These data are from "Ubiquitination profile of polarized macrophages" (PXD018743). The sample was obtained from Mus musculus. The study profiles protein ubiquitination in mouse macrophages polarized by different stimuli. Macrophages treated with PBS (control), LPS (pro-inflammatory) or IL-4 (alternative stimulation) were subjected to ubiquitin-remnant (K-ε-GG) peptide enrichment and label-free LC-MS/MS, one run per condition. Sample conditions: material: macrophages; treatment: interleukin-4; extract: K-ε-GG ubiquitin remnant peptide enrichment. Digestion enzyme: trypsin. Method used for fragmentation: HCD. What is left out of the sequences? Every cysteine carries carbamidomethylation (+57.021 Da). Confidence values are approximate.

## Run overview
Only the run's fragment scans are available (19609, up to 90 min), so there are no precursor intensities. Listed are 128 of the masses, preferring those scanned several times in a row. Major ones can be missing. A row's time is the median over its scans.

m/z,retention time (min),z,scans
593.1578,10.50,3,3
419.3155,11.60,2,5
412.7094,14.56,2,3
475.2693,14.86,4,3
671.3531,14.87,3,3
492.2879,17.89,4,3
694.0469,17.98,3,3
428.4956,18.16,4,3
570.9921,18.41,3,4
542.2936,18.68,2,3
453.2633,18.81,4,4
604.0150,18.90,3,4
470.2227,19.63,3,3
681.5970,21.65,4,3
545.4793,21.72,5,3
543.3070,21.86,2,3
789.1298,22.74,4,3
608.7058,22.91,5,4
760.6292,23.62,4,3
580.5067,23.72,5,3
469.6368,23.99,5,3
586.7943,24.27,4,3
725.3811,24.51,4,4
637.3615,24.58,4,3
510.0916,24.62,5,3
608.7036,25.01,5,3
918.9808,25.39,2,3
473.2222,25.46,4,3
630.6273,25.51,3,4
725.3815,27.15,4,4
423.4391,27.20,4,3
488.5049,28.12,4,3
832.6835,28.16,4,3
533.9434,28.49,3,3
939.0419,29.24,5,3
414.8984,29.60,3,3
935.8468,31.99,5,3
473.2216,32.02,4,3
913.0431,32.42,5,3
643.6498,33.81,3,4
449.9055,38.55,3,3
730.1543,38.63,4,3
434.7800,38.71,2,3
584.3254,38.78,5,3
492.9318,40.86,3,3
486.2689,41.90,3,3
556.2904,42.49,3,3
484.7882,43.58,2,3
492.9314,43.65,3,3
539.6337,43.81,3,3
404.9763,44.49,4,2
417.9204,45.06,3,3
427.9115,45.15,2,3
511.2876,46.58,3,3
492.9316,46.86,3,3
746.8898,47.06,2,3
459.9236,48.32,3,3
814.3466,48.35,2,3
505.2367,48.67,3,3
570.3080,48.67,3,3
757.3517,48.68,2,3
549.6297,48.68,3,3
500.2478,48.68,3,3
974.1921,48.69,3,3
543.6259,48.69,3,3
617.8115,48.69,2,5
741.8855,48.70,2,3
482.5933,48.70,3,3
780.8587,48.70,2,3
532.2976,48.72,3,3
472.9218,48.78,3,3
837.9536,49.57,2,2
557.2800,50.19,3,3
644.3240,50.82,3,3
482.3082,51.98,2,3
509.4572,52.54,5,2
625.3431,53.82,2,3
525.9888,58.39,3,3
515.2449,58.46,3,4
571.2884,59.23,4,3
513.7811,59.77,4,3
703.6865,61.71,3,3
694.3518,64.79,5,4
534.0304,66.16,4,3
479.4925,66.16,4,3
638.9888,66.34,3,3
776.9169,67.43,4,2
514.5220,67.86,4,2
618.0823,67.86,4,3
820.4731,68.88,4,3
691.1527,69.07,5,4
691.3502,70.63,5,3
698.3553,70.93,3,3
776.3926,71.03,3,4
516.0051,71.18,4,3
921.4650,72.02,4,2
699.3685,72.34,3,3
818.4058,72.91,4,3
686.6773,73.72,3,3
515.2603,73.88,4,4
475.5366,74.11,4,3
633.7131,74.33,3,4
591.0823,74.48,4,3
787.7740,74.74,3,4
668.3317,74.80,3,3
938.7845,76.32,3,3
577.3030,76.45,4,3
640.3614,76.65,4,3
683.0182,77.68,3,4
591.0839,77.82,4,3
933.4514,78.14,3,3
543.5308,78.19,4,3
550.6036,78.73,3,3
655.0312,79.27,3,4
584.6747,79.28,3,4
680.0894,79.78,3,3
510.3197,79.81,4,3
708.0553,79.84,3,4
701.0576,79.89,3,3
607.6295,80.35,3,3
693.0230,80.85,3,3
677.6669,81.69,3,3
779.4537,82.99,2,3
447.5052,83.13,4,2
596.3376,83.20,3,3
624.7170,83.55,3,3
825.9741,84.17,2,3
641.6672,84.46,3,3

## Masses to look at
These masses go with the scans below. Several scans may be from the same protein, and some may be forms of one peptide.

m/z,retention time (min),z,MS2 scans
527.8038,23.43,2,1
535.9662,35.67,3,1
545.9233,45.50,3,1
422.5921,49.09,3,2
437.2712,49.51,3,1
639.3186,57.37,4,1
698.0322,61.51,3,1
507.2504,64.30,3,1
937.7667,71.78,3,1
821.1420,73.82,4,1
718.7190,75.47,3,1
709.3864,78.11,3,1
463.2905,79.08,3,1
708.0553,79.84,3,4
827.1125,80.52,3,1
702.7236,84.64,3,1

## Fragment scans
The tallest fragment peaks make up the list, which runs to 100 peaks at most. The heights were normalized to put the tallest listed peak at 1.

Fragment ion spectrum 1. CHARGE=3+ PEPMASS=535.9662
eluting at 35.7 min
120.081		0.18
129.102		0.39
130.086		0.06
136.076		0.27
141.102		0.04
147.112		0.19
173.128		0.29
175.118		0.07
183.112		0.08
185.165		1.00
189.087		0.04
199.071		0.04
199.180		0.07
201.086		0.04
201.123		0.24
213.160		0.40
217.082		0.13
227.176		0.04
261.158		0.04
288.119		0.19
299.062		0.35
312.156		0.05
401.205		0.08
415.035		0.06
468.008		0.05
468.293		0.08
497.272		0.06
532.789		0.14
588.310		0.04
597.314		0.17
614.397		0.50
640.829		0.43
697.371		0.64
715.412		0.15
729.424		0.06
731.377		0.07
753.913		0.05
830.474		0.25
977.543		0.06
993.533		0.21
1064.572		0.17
Fragment matches: 185.165 (a2), 697.371 (y11 2+), 614.397 (y4), 640.829 (y10 2+), 213.160 (b2), 129.102 (y1-H2O), 173.128 (int(LS-CO)), 136.076 (imm Y), 830.474 (y6), 201.123 (int(LS)), 993.533 (y7), 288.119 (int(SEA)), 147.112 (y1), 1064.572 (y8), 597.314 (y9 2+), 532.789 (y8 2+), 217.082 (int(SE)), 468.293 (int(PK(gg)K)), 183.112 (int(LS-H2O)), 401.205 (int(LSEA)), 199.180 (int(IL-CO)), 729.424 (y5), 497.272 (y7 2+), 130.086 (y1-NH3), 753.913 (y12 2+), 588.310 (y9-H2O 2+), 189.087 (int(SE-CO)), 201.086 (int(EA)), 227.176 (int(IL)), 199.071 (int(SE-H2O))
Peptide candidates:
#1 VILSEAYTDPK(gg)KK [tentative]
#2 VILSEAYTDPKK(gg)K [doubtful]
Localization is not certain.

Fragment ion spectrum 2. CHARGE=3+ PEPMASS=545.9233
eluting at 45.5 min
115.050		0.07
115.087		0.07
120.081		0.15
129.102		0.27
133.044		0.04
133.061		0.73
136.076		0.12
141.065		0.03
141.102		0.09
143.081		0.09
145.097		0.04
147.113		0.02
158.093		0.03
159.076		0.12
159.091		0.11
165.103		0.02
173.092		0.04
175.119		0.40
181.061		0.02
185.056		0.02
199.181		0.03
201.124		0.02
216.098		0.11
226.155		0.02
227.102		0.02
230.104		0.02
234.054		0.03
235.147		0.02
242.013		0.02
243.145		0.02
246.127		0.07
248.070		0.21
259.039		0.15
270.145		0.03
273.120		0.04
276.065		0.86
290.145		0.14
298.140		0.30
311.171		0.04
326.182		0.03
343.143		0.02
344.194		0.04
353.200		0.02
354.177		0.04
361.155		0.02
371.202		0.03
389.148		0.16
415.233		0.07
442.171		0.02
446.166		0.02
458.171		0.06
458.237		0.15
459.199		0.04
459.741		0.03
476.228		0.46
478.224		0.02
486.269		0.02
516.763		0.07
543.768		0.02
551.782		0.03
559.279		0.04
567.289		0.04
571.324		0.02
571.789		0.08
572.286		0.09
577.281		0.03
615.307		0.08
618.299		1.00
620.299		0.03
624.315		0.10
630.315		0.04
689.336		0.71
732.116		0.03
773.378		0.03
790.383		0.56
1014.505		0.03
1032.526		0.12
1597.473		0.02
Fragment matches: 618.299 (y5), 276.065 (b2), 689.336 (y6), 790.383 (y7), 476.228 (y3), 175.119 (y1), 248.070 (a2), 389.148 (b3), 458.237 (int(SQK(gg))), 290.145 (y2), 1032.526 (y8), 159.091 (imm W), 216.098 (int(SQ)), 624.315 (y10 2+), 572.286 (y9-NH3 2+), 143.081 (int(AA)), 571.789 (y9-H2O 2+), 615.307 (y10-H2O 2+), 115.087 (int(AA-CO)), 516.763 (y8 2+), 458.171 (b4-H2O), 559.279 (int(SQK(gg)T)), 145.097 (int(TA-CO)), 133.044 (imm C(cam)), 344.194 (int(K(gg)T)), 173.092 (int(TA)), 459.199 (y3-NH3), 273.120 (y2-NH3), 326.182 (int(K(gg)T-H2O)), 371.202 (int(QK(gg))), 1014.505 (y8-H2O), 158.093 (y1-NH3), 361.155 (a3), 571.324 (int(LSQK(gg))), 201.124 (int(LS)), 486.269 (int(K(gg)TAA)), 230.104 (y3-NH3 2+)
Peptide candidates:
#1 DCLSQK(gg)TAAAWDR [confident]

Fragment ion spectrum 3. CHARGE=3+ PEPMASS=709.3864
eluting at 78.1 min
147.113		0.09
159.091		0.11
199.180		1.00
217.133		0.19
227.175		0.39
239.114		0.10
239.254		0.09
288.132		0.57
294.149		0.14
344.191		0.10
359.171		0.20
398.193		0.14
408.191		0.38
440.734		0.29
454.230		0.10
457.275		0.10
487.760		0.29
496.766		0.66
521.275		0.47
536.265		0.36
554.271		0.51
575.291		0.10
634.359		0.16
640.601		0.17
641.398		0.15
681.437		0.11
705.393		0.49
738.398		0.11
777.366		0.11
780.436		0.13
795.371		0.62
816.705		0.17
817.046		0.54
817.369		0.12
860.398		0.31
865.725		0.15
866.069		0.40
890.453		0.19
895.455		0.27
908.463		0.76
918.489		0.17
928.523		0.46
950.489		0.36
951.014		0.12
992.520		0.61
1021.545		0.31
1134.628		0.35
Fragment matches: 199.180 (a2), 496.766 (y8 2+), 992.520 (y8), 288.132 (int(PW(kyn))), 554.271 (int(PAFHT)), 705.393 (y6), 521.275 (y4), 928.523 (y8-CH4SO), 227.175 (b2), 408.191 (y3), 950.489 (y17 2+), 1134.628 (b11), 1021.545 (b10), 359.171 (int(PW(kyn)A)), 918.489 (y17-CH4SO 2+), 634.359 (y5), 641.398 (y6-CH4SO), 294.149 (y2), 780.436 (b7), 159.091 (imm W), 239.114 (int(HT)), 457.275 (y4-CH4SO), 344.191 (y3-CH4SO), 147.113 (y1)
Peptide candidates:
#1 LLPAFHTPSGIPW(kyn)ALLNM(ox)K [fairly confident]

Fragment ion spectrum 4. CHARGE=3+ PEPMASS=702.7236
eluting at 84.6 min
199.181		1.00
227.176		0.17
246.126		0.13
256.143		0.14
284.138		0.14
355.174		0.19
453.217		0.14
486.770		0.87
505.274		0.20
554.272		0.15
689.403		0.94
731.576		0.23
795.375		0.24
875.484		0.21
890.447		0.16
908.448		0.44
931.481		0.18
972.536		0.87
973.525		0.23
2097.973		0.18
Relative to scan 3, this peptide measures about 19.99 Da lighter. Shared peaks include scan 3's b2. Moved by the same mass, divided by the ion's charge: scan 3's y8 to 972.536, y8 2+ to 486.770.
Fragment matches: 199.181 (a2), 689.403 (y6), 972.536 (y8), 486.770 (y8 2+), 875.484 (y7), 355.174 (int(PWA)), 227.176 (b2), 554.272 (int(PAFHT)), 284.138 (int(PW)), 256.143 (int(PW-CO))
Peptide candidates:
#1 LLPAFHTPSGIPWALLNMK [fairly confident]

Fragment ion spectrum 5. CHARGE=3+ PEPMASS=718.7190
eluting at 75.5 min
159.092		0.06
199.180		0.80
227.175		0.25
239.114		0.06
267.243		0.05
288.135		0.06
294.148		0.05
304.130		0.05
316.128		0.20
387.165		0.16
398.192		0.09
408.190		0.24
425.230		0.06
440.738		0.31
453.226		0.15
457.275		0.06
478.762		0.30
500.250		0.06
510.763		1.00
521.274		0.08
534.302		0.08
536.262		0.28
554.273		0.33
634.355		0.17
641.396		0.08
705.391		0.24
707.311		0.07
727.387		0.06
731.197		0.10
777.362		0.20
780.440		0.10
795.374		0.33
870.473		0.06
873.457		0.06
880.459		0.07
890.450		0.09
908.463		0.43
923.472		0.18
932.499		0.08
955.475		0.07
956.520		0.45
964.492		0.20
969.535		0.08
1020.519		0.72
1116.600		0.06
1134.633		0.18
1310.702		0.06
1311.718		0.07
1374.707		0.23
Relative to scan 3, this peptide measures about 28.00 Da heavier. The peaks in common include that scan's b2, b7, b11, y2, y3, y4, y5 and y6. Shifted by that mass, divided by the ion's charge: scan 3's y8 to 1020.519, y8 2+ to 510.763, y17 2+ to 964.492.
Fragment matches: 510.763 (y8 2+), 199.180 (a2), 1020.519 (y8), 956.520 (y8-CH4SO), 554.273 (int(PAFHT)), 478.762 (y8-CH4SO 2+), 227.175 (b2), 705.391 (y6), 408.190 (y3), 1374.707 (y12), 316.128 (int(PW(diox))), 964.492 (y17 2+), 1134.633 (b11), 923.472 (y7), 634.355 (y5), 387.165 (int(PW(diox)A)), 453.226 (int(PAFH)), 780.440 (b7), 521.274 (y4), 641.396 (y6-CH4SO), 955.475 (y17-H2O 2+), 159.092 (imm W), 500.250 (int(IPW(diox)A)), 457.275 (y4-CH4SO), 1310.702 (y12-CH4SO), 239.114 (int(HT)), 288.135 (int(PW(diox)-CO)), 294.148 (y2)
Peptide candidates:
#1 LLPAFHTPSGIPW(diox)ALLNM(ox)K [fairly confident]

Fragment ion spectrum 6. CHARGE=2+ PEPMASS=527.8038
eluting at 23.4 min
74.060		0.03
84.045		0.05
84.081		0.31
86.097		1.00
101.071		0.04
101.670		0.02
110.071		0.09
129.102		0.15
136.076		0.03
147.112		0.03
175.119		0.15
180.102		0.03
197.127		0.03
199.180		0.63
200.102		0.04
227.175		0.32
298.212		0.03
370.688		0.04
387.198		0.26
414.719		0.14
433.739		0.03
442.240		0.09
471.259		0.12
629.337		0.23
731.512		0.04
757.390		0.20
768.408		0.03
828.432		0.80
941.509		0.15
Fragment matches: 86.097 (imm L/I), 828.432 (y6), 199.180 (a2), 227.175 (b2), 387.198 (y3), 629.337 (y4), 757.390 (y5), 941.509 (y7), 175.119 (y1), 414.719 (y6 2+), 471.259 (y7 2+), 442.240 (int(AQK(gg))), 84.045 (imm Q-NH3), 370.688 (y5-NH3 2+), 200.102 (int(AQ)), 101.071 (imm Q), 298.212 (b3)
Peptide candidates:
#1 ILAQK(gg)PDR [confident]

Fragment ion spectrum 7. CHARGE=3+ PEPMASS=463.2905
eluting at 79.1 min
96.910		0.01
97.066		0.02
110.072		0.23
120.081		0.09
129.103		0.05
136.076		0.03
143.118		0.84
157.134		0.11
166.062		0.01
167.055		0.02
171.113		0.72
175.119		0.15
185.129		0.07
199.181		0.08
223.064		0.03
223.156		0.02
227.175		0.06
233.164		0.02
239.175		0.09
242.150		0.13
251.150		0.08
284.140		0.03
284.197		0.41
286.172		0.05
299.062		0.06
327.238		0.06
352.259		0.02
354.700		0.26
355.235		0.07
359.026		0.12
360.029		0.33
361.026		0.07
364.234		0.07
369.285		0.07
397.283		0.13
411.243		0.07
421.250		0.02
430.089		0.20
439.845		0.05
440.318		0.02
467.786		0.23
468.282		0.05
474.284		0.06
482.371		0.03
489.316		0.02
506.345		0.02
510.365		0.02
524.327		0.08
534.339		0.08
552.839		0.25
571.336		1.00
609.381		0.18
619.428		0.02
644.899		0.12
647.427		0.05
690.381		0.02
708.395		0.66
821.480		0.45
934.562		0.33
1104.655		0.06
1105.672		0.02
Fragment matches: no assignments
Peptide candidates: none found

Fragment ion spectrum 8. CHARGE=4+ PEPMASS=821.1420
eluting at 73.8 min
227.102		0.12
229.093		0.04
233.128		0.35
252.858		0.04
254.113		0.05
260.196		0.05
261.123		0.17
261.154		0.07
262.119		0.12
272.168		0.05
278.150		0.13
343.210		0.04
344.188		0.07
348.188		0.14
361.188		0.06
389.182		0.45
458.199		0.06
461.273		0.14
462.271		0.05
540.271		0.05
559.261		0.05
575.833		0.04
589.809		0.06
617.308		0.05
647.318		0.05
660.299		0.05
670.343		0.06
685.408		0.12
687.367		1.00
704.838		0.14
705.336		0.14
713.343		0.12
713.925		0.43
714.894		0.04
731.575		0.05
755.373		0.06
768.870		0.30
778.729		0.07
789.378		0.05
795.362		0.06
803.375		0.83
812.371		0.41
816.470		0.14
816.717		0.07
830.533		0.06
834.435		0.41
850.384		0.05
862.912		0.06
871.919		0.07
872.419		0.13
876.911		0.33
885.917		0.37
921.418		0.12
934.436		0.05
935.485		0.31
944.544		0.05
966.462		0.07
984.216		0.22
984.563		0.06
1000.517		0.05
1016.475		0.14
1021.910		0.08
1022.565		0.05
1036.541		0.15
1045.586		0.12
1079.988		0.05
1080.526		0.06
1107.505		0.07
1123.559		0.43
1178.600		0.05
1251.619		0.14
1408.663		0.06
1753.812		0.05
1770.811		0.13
Fragment matches: 687.367 (y6), 803.375 (b13-H2O 2+), 389.182 (int(PYQ)), 1123.559 (y10), 834.435 (y7), 812.371 (b13 2+), 885.917 (b14 2+), 233.128 (int(PY-CO)), 876.911 (b14-H2O 2+), 935.485 (y8), 768.870 (b12 2+), 261.123 (int(PY)), 1036.541 (y9), 705.336 (b11 2+ M+1), 704.838 (b11 2+), 461.273 (y4), 348.188 (y3), 1251.619 (y11), 1770.811 (b14), 262.119 (b2), 227.102 (int(PE)), 344.188 (y6 2+), 261.154 (y2), 966.462 (b7), 816.717 (b20 3+), 670.343 (y6-NH3), 1408.663 (b11), 361.188 (b3), 589.809 (b9 2+), 647.318 (b10 2+), 1753.812 (b14-NH3), 540.271 (b8 2+), 1178.600 (b9), 1079.988 (b17 2+), 934.436 (b15 2+), 617.308 (y11-H2O 2+)
Peptide candidates:
#1 FNVLHW(diox)HIVDDQSFPYQSTTFPELSNK [fairly confident]

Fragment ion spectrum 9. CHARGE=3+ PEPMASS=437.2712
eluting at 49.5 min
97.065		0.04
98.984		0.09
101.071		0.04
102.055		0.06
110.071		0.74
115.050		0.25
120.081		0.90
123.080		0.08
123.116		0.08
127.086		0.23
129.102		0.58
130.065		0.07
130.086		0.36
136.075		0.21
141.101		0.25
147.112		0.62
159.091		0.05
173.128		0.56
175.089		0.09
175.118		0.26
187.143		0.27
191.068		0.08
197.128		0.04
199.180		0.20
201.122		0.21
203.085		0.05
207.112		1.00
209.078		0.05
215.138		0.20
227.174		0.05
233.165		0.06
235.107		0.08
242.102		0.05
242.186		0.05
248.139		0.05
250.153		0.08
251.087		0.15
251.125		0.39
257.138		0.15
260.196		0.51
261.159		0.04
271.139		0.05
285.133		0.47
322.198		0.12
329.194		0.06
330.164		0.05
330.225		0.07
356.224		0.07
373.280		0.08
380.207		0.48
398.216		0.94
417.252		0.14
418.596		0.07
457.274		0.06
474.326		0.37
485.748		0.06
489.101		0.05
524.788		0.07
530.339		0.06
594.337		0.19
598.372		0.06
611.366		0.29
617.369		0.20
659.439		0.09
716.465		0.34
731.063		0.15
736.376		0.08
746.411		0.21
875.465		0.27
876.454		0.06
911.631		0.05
Fragment matches: 398.216 (b3), 120.081 (imm F), 110.071 (imm H), 147.112 (y1), 129.102 (y1-H2O), 260.196 (y2), 380.207 (b3-H2O), 285.133 (b2), 474.326 (y4), 130.086 (y1-NH3), 716.465 (y5), 187.143 (y3 2+), 215.138 (int(TI)), 199.180 (int(IL-CO)), 594.337 (b5), 257.138 (a2), 373.280 (y3), 457.274 (int(K(gg)TI)), 233.165 (int(FL-CO)), 248.139 (b4 2+), 242.186 (y2-H2O), 227.174 (int(IL)), 197.128 (int(PV)), 261.159 (int(FL))
Peptide candidates:
#1 HFLPVK(gg)TILK [confident]

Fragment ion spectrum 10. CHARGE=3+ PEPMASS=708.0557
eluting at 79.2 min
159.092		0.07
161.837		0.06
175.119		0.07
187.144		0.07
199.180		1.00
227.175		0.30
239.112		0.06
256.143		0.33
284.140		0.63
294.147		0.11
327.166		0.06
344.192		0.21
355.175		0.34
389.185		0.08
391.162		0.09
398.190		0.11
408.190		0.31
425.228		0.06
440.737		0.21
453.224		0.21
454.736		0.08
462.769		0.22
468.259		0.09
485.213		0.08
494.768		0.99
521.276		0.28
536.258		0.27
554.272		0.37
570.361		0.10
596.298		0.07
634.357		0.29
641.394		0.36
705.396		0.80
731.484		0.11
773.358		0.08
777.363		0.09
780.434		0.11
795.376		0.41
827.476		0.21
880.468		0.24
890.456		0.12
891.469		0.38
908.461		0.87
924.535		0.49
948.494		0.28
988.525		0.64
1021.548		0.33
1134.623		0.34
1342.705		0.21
Against scan 3, the neutral mass is about 3.99 Da lighter. Shared peaks include scan 3's b7, b10, b11, y2, y3, y4, y5 and y6. Shifted by that mass, divided by the ion's charge: that scan's y8 to 988.525, y8 2+ to 494.768, y17 2+ to 948.494.
Fragment matches: 199.180 (a2), 494.768 (y8 2+), 705.396 (y6), 988.525 (y8), 284.140 (int(PW)), 891.469 (y7), 554.272 (int(PAFHT)), 641.394 (y6-CH4SO), 355.175 (int(PWA)), 1134.623 (b11), 1021.548 (b10), 256.143 (int(PW-CO)), 408.190 (y3), 227.175 (b2), 634.357 (y5), 521.276 (y4), 948.494 (y17 2+), 462.769 (y8-CH4SO 2+), 827.476 (y7-CH4SO), 1342.705 (y12), 453.224 (int(PAFH)), 344.192 (y3-CH4SO), 780.434 (b7), 294.147 (y2), 570.361 (y5-CH4SO), 391.162 (y3-NH3), 468.259 (int(IPWA)), 159.092 (imm W), 239.112 (int(HT))
Peptide candidates:
#1 LLPAFHTPSGIPWALLNM(ox)K [confident]

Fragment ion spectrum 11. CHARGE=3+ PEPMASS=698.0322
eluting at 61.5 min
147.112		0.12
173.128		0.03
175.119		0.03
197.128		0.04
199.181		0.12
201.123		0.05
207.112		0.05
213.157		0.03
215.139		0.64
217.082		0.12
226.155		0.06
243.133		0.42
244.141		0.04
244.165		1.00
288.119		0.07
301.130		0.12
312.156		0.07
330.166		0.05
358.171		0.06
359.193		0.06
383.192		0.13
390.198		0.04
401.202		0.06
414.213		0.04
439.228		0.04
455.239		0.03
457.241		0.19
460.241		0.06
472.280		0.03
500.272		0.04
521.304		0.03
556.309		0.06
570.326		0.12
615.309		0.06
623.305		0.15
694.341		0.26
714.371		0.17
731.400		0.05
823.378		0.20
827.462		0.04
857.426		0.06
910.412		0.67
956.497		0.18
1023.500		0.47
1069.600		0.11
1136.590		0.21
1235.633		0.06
Fragment matches: 244.165 (y2), 910.412 (y8), 215.139 (a2), 1023.500 (y9), 243.133 (b2), 694.341 (y6), 1136.590 (y10), 823.378 (y7), 457.241 (int(VDK(gg))), 956.497 (b8), 623.305 (y5), 383.192 (b4-H2O), 147.112 (y1), 570.326 (int(DK(gg)VI)), 217.082 (int(ES)), 1069.600 (b9), 288.119 (int(ESA)), 312.156 (y5 2+), 226.155 (y2-H2O), 460.241 (y4), 401.202 (b4), 556.309 (int(VDK(gg)V)), 358.171 (int(DK(gg))), 857.426 (b7), 359.193 (y3), 330.166 (b3), 201.123 (int(LS)), 500.272 (b5), 472.280 (a5), 173.128 (int(LS-CO))
Peptide candidates:
#1 LESAVDK(gg)VILSEAYTDPK [confident]

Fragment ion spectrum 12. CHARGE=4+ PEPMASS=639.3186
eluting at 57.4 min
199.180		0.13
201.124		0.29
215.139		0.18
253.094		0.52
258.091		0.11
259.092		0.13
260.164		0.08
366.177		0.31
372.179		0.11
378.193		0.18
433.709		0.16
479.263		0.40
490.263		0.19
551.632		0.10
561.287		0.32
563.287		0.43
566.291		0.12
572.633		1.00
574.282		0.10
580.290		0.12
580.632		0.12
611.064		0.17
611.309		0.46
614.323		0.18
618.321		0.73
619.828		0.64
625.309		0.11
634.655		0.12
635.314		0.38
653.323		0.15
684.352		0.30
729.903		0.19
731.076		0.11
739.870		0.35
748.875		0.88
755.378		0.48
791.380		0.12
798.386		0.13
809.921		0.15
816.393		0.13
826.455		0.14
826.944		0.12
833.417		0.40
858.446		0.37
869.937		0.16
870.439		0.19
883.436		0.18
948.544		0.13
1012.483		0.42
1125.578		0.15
Fragment matches: 748.875 (y12 2+), 618.321 (y5), 619.828 (y10 2+), 253.094 (b2), 755.378 (y6), 611.309 (y10-NH3 2+), 563.287 (y9 2+), 1012.483 (y8), 479.263 (b4), 635.314 (b6-H2O), 739.870 (y12-H2O 2+), 366.177 (b3), 684.352 (y11 2+), 201.124 (int(LS)), 870.439 (y13 2+ M+1), 490.263 (y4), 378.193 (y6 2+), 883.436 (y7), 433.709 (y7-NH3 2+), 869.937 (y13 2+), 1125.578 (y9), 653.323 (b6), 798.386 (b7-H2O), 816.393 (b7), 259.092 (int(EE)), 566.291 (b5), 580.290 (y13 3+), 634.655 (y14 3+), 372.179 (int(EEL))
Peptide candidates:
#1 HDLLSSYK(gg)EELLEQHQESVR [confident]

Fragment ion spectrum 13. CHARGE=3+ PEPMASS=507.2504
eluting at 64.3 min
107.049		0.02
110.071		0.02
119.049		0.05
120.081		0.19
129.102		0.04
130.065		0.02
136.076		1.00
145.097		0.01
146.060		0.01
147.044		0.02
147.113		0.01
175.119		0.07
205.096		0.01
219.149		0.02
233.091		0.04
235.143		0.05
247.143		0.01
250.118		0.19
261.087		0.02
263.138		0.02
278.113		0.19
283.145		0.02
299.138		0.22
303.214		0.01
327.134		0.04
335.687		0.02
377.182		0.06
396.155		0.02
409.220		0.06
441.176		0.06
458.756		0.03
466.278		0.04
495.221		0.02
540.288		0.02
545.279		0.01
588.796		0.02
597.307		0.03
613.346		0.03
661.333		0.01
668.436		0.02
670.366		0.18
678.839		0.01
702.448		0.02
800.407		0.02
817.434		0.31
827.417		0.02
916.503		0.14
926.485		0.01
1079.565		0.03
Fragment matches: 136.076 (imm Y), 817.434 (y6), 299.138 (a2), 278.113 (int(YN)), 120.081 (imm F), 250.118 (int(YN-CO)), 670.366 (y5), 916.503 (y7), 175.119 (y1), 377.182 (int(NYV)), 441.176 (b3), 409.220 (y6 2+), 235.143 (int(YV-CO)), 327.134 (b2), 466.278 (y3), 1079.565 (y8), 613.346 (y4), 597.307 (y9 2+), 458.756 (y7 2+), 540.288 (y8 2+), 263.138 (int(YV)), 800.407 (y6-NH3), 219.149 (int(VF-CO)), 335.687 (y5 2+), 588.796 (y9-NH3 2+), 678.839 (y10 2+), 303.214 (y2), 247.143 (int(VF)), 205.096 (int(FG))
Peptide candidates:
#1 YYNYVFGFYKR [confident]

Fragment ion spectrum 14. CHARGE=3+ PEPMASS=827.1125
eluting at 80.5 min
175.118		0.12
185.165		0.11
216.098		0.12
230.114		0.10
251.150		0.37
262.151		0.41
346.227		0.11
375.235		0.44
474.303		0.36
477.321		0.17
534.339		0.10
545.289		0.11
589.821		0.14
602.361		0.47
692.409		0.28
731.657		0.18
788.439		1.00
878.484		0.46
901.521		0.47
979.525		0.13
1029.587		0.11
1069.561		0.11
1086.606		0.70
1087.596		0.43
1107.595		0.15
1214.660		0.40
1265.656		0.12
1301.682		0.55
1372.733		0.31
Fragment matches: 788.439 (y6), 1086.606 (y9), 1301.682 (y11), 901.521 (y7), 602.361 (y5), 878.484 (b8), 375.235 (y3), 262.151 (y2), 1214.660 (y10), 251.150 (b2), 474.303 (y4), 1372.733 (y12), 692.409 (b7), 477.321 (b4), 1107.595 (b10), 589.821 (b11 2+), 979.525 (b9), 216.098 (int(SQ)), 175.118 (y1), 1265.656 (b12), 1029.587 (y8), 545.289 (b10-H2O 2+), 346.227 (b3-H2O), 534.339 (b5), 230.114 (int(TQ))
Peptide candidates:
#1 HLLLGGTWTQASQGQLWQVLSR [confident]

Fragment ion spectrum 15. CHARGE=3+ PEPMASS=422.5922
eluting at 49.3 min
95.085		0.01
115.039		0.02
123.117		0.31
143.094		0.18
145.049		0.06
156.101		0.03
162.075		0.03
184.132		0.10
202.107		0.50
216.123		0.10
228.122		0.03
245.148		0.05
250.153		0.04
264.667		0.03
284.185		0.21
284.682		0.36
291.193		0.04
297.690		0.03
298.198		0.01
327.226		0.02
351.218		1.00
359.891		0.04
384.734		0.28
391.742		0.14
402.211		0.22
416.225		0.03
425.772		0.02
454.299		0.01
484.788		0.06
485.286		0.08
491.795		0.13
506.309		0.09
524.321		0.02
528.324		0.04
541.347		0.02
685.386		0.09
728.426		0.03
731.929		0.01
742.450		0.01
Fragment matches: no assignments
Peptide candidates: unknown

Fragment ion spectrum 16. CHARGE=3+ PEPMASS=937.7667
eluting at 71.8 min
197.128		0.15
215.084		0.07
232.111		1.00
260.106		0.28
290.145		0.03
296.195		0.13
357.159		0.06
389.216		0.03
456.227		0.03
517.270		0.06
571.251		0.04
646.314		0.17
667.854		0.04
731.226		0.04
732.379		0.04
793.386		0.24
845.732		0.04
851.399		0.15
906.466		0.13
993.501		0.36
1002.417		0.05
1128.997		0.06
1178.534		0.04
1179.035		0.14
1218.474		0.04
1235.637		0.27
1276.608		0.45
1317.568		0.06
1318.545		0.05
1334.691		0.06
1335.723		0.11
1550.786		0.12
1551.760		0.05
Fragment matches: 232.111 (a2), 1276.608 (y21 2+), 993.501 (y8), 260.106 (b2), 1235.637 (y9), 793.386 (y6), 646.314 (y5), 197.128 (int(VP)), 851.399 (y21 3+), 906.466 (y7), 296.195 (int(VPV)), 1550.786 (y12), 1128.997 (y18 2+), 1334.691 (y10), 357.159 (b3), 517.270 (y4), 1178.534 (y19 2+), 571.251 (int(PVVCD)), 667.854 (y10 2+), 732.379 (y11 2+), 456.227 (b4), 389.216 (y3), 290.145 (y2)
Peptide candidates:
#1 CVPVVCDSSQESEVK(gg)SLFEQVDR [confident]

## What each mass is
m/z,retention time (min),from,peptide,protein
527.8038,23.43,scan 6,ILAQK(gg)PDR,Tradd
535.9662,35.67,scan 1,VILSEAYTDPK(gg)KK (site uncertain),Tradd
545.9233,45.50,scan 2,DCLSQK(gg)TAAAWDR,Urb2
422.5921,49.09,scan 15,unassigned,-
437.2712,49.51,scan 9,HFLPVK(gg)TILK,Hexb
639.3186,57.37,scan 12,HDLLSSYK(gg)EELLEQHQESVR,Urb2
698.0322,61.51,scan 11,LESAVDK(gg)VILSEAYTDPK,Tradd
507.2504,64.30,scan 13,YYNYVFGFYKR,Hexb
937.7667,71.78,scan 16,CVPVVCDSSQESEVK(gg)SLFEQVDR,Dhrs1
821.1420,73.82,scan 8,FNVLHW(diox)HIVDDQSFPYQSTTFPELSNK,Hexb
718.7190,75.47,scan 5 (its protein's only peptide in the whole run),LLPAFHTPSGIPW(diox)ALLNM(ox)K,Man1a1 (rests on one peptide)
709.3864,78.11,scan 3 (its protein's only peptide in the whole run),LLPAFHTPSGIPW(kyn)ALLNM(ox)K,Man1a1 (rests on one peptide)
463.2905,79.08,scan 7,unassigned,-
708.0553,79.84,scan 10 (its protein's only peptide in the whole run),LLPAFHTPSGIPWALLNM(ox)K,Man1a1 (rests on one peptide)
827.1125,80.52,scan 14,HLLLGGTWTQASQGQLWQVLSR,Urb2
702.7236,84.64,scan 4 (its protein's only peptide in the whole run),LLPAFHTPSGIPWALLNMK,Man1a1 (rests on one peptide)

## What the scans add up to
- Scans 1, 6 and 11: 3 peptides of Tumor necrosis factor receptor type 1-associated DEATH domain protein (Tradd, Q3U0V2). These scans cover residues 19-38 and 139-146 of its 310 residues.
- Scans 2, 12 and 14: 3 peptides of URB2 ribosome biogenesis 2 homolog (S. cerevisiae) (Urb2, E9Q7L1). These scans cover residues 210-231, 248-267 and 713-725 of its 1524 residues.
- Scans 8, 9 and 13: 3 peptides of Beta-hexosaminidase subunit beta (Hexb, P20060). These scans cover residues 80-90, 191-200 and 210-236 of its 536 residues.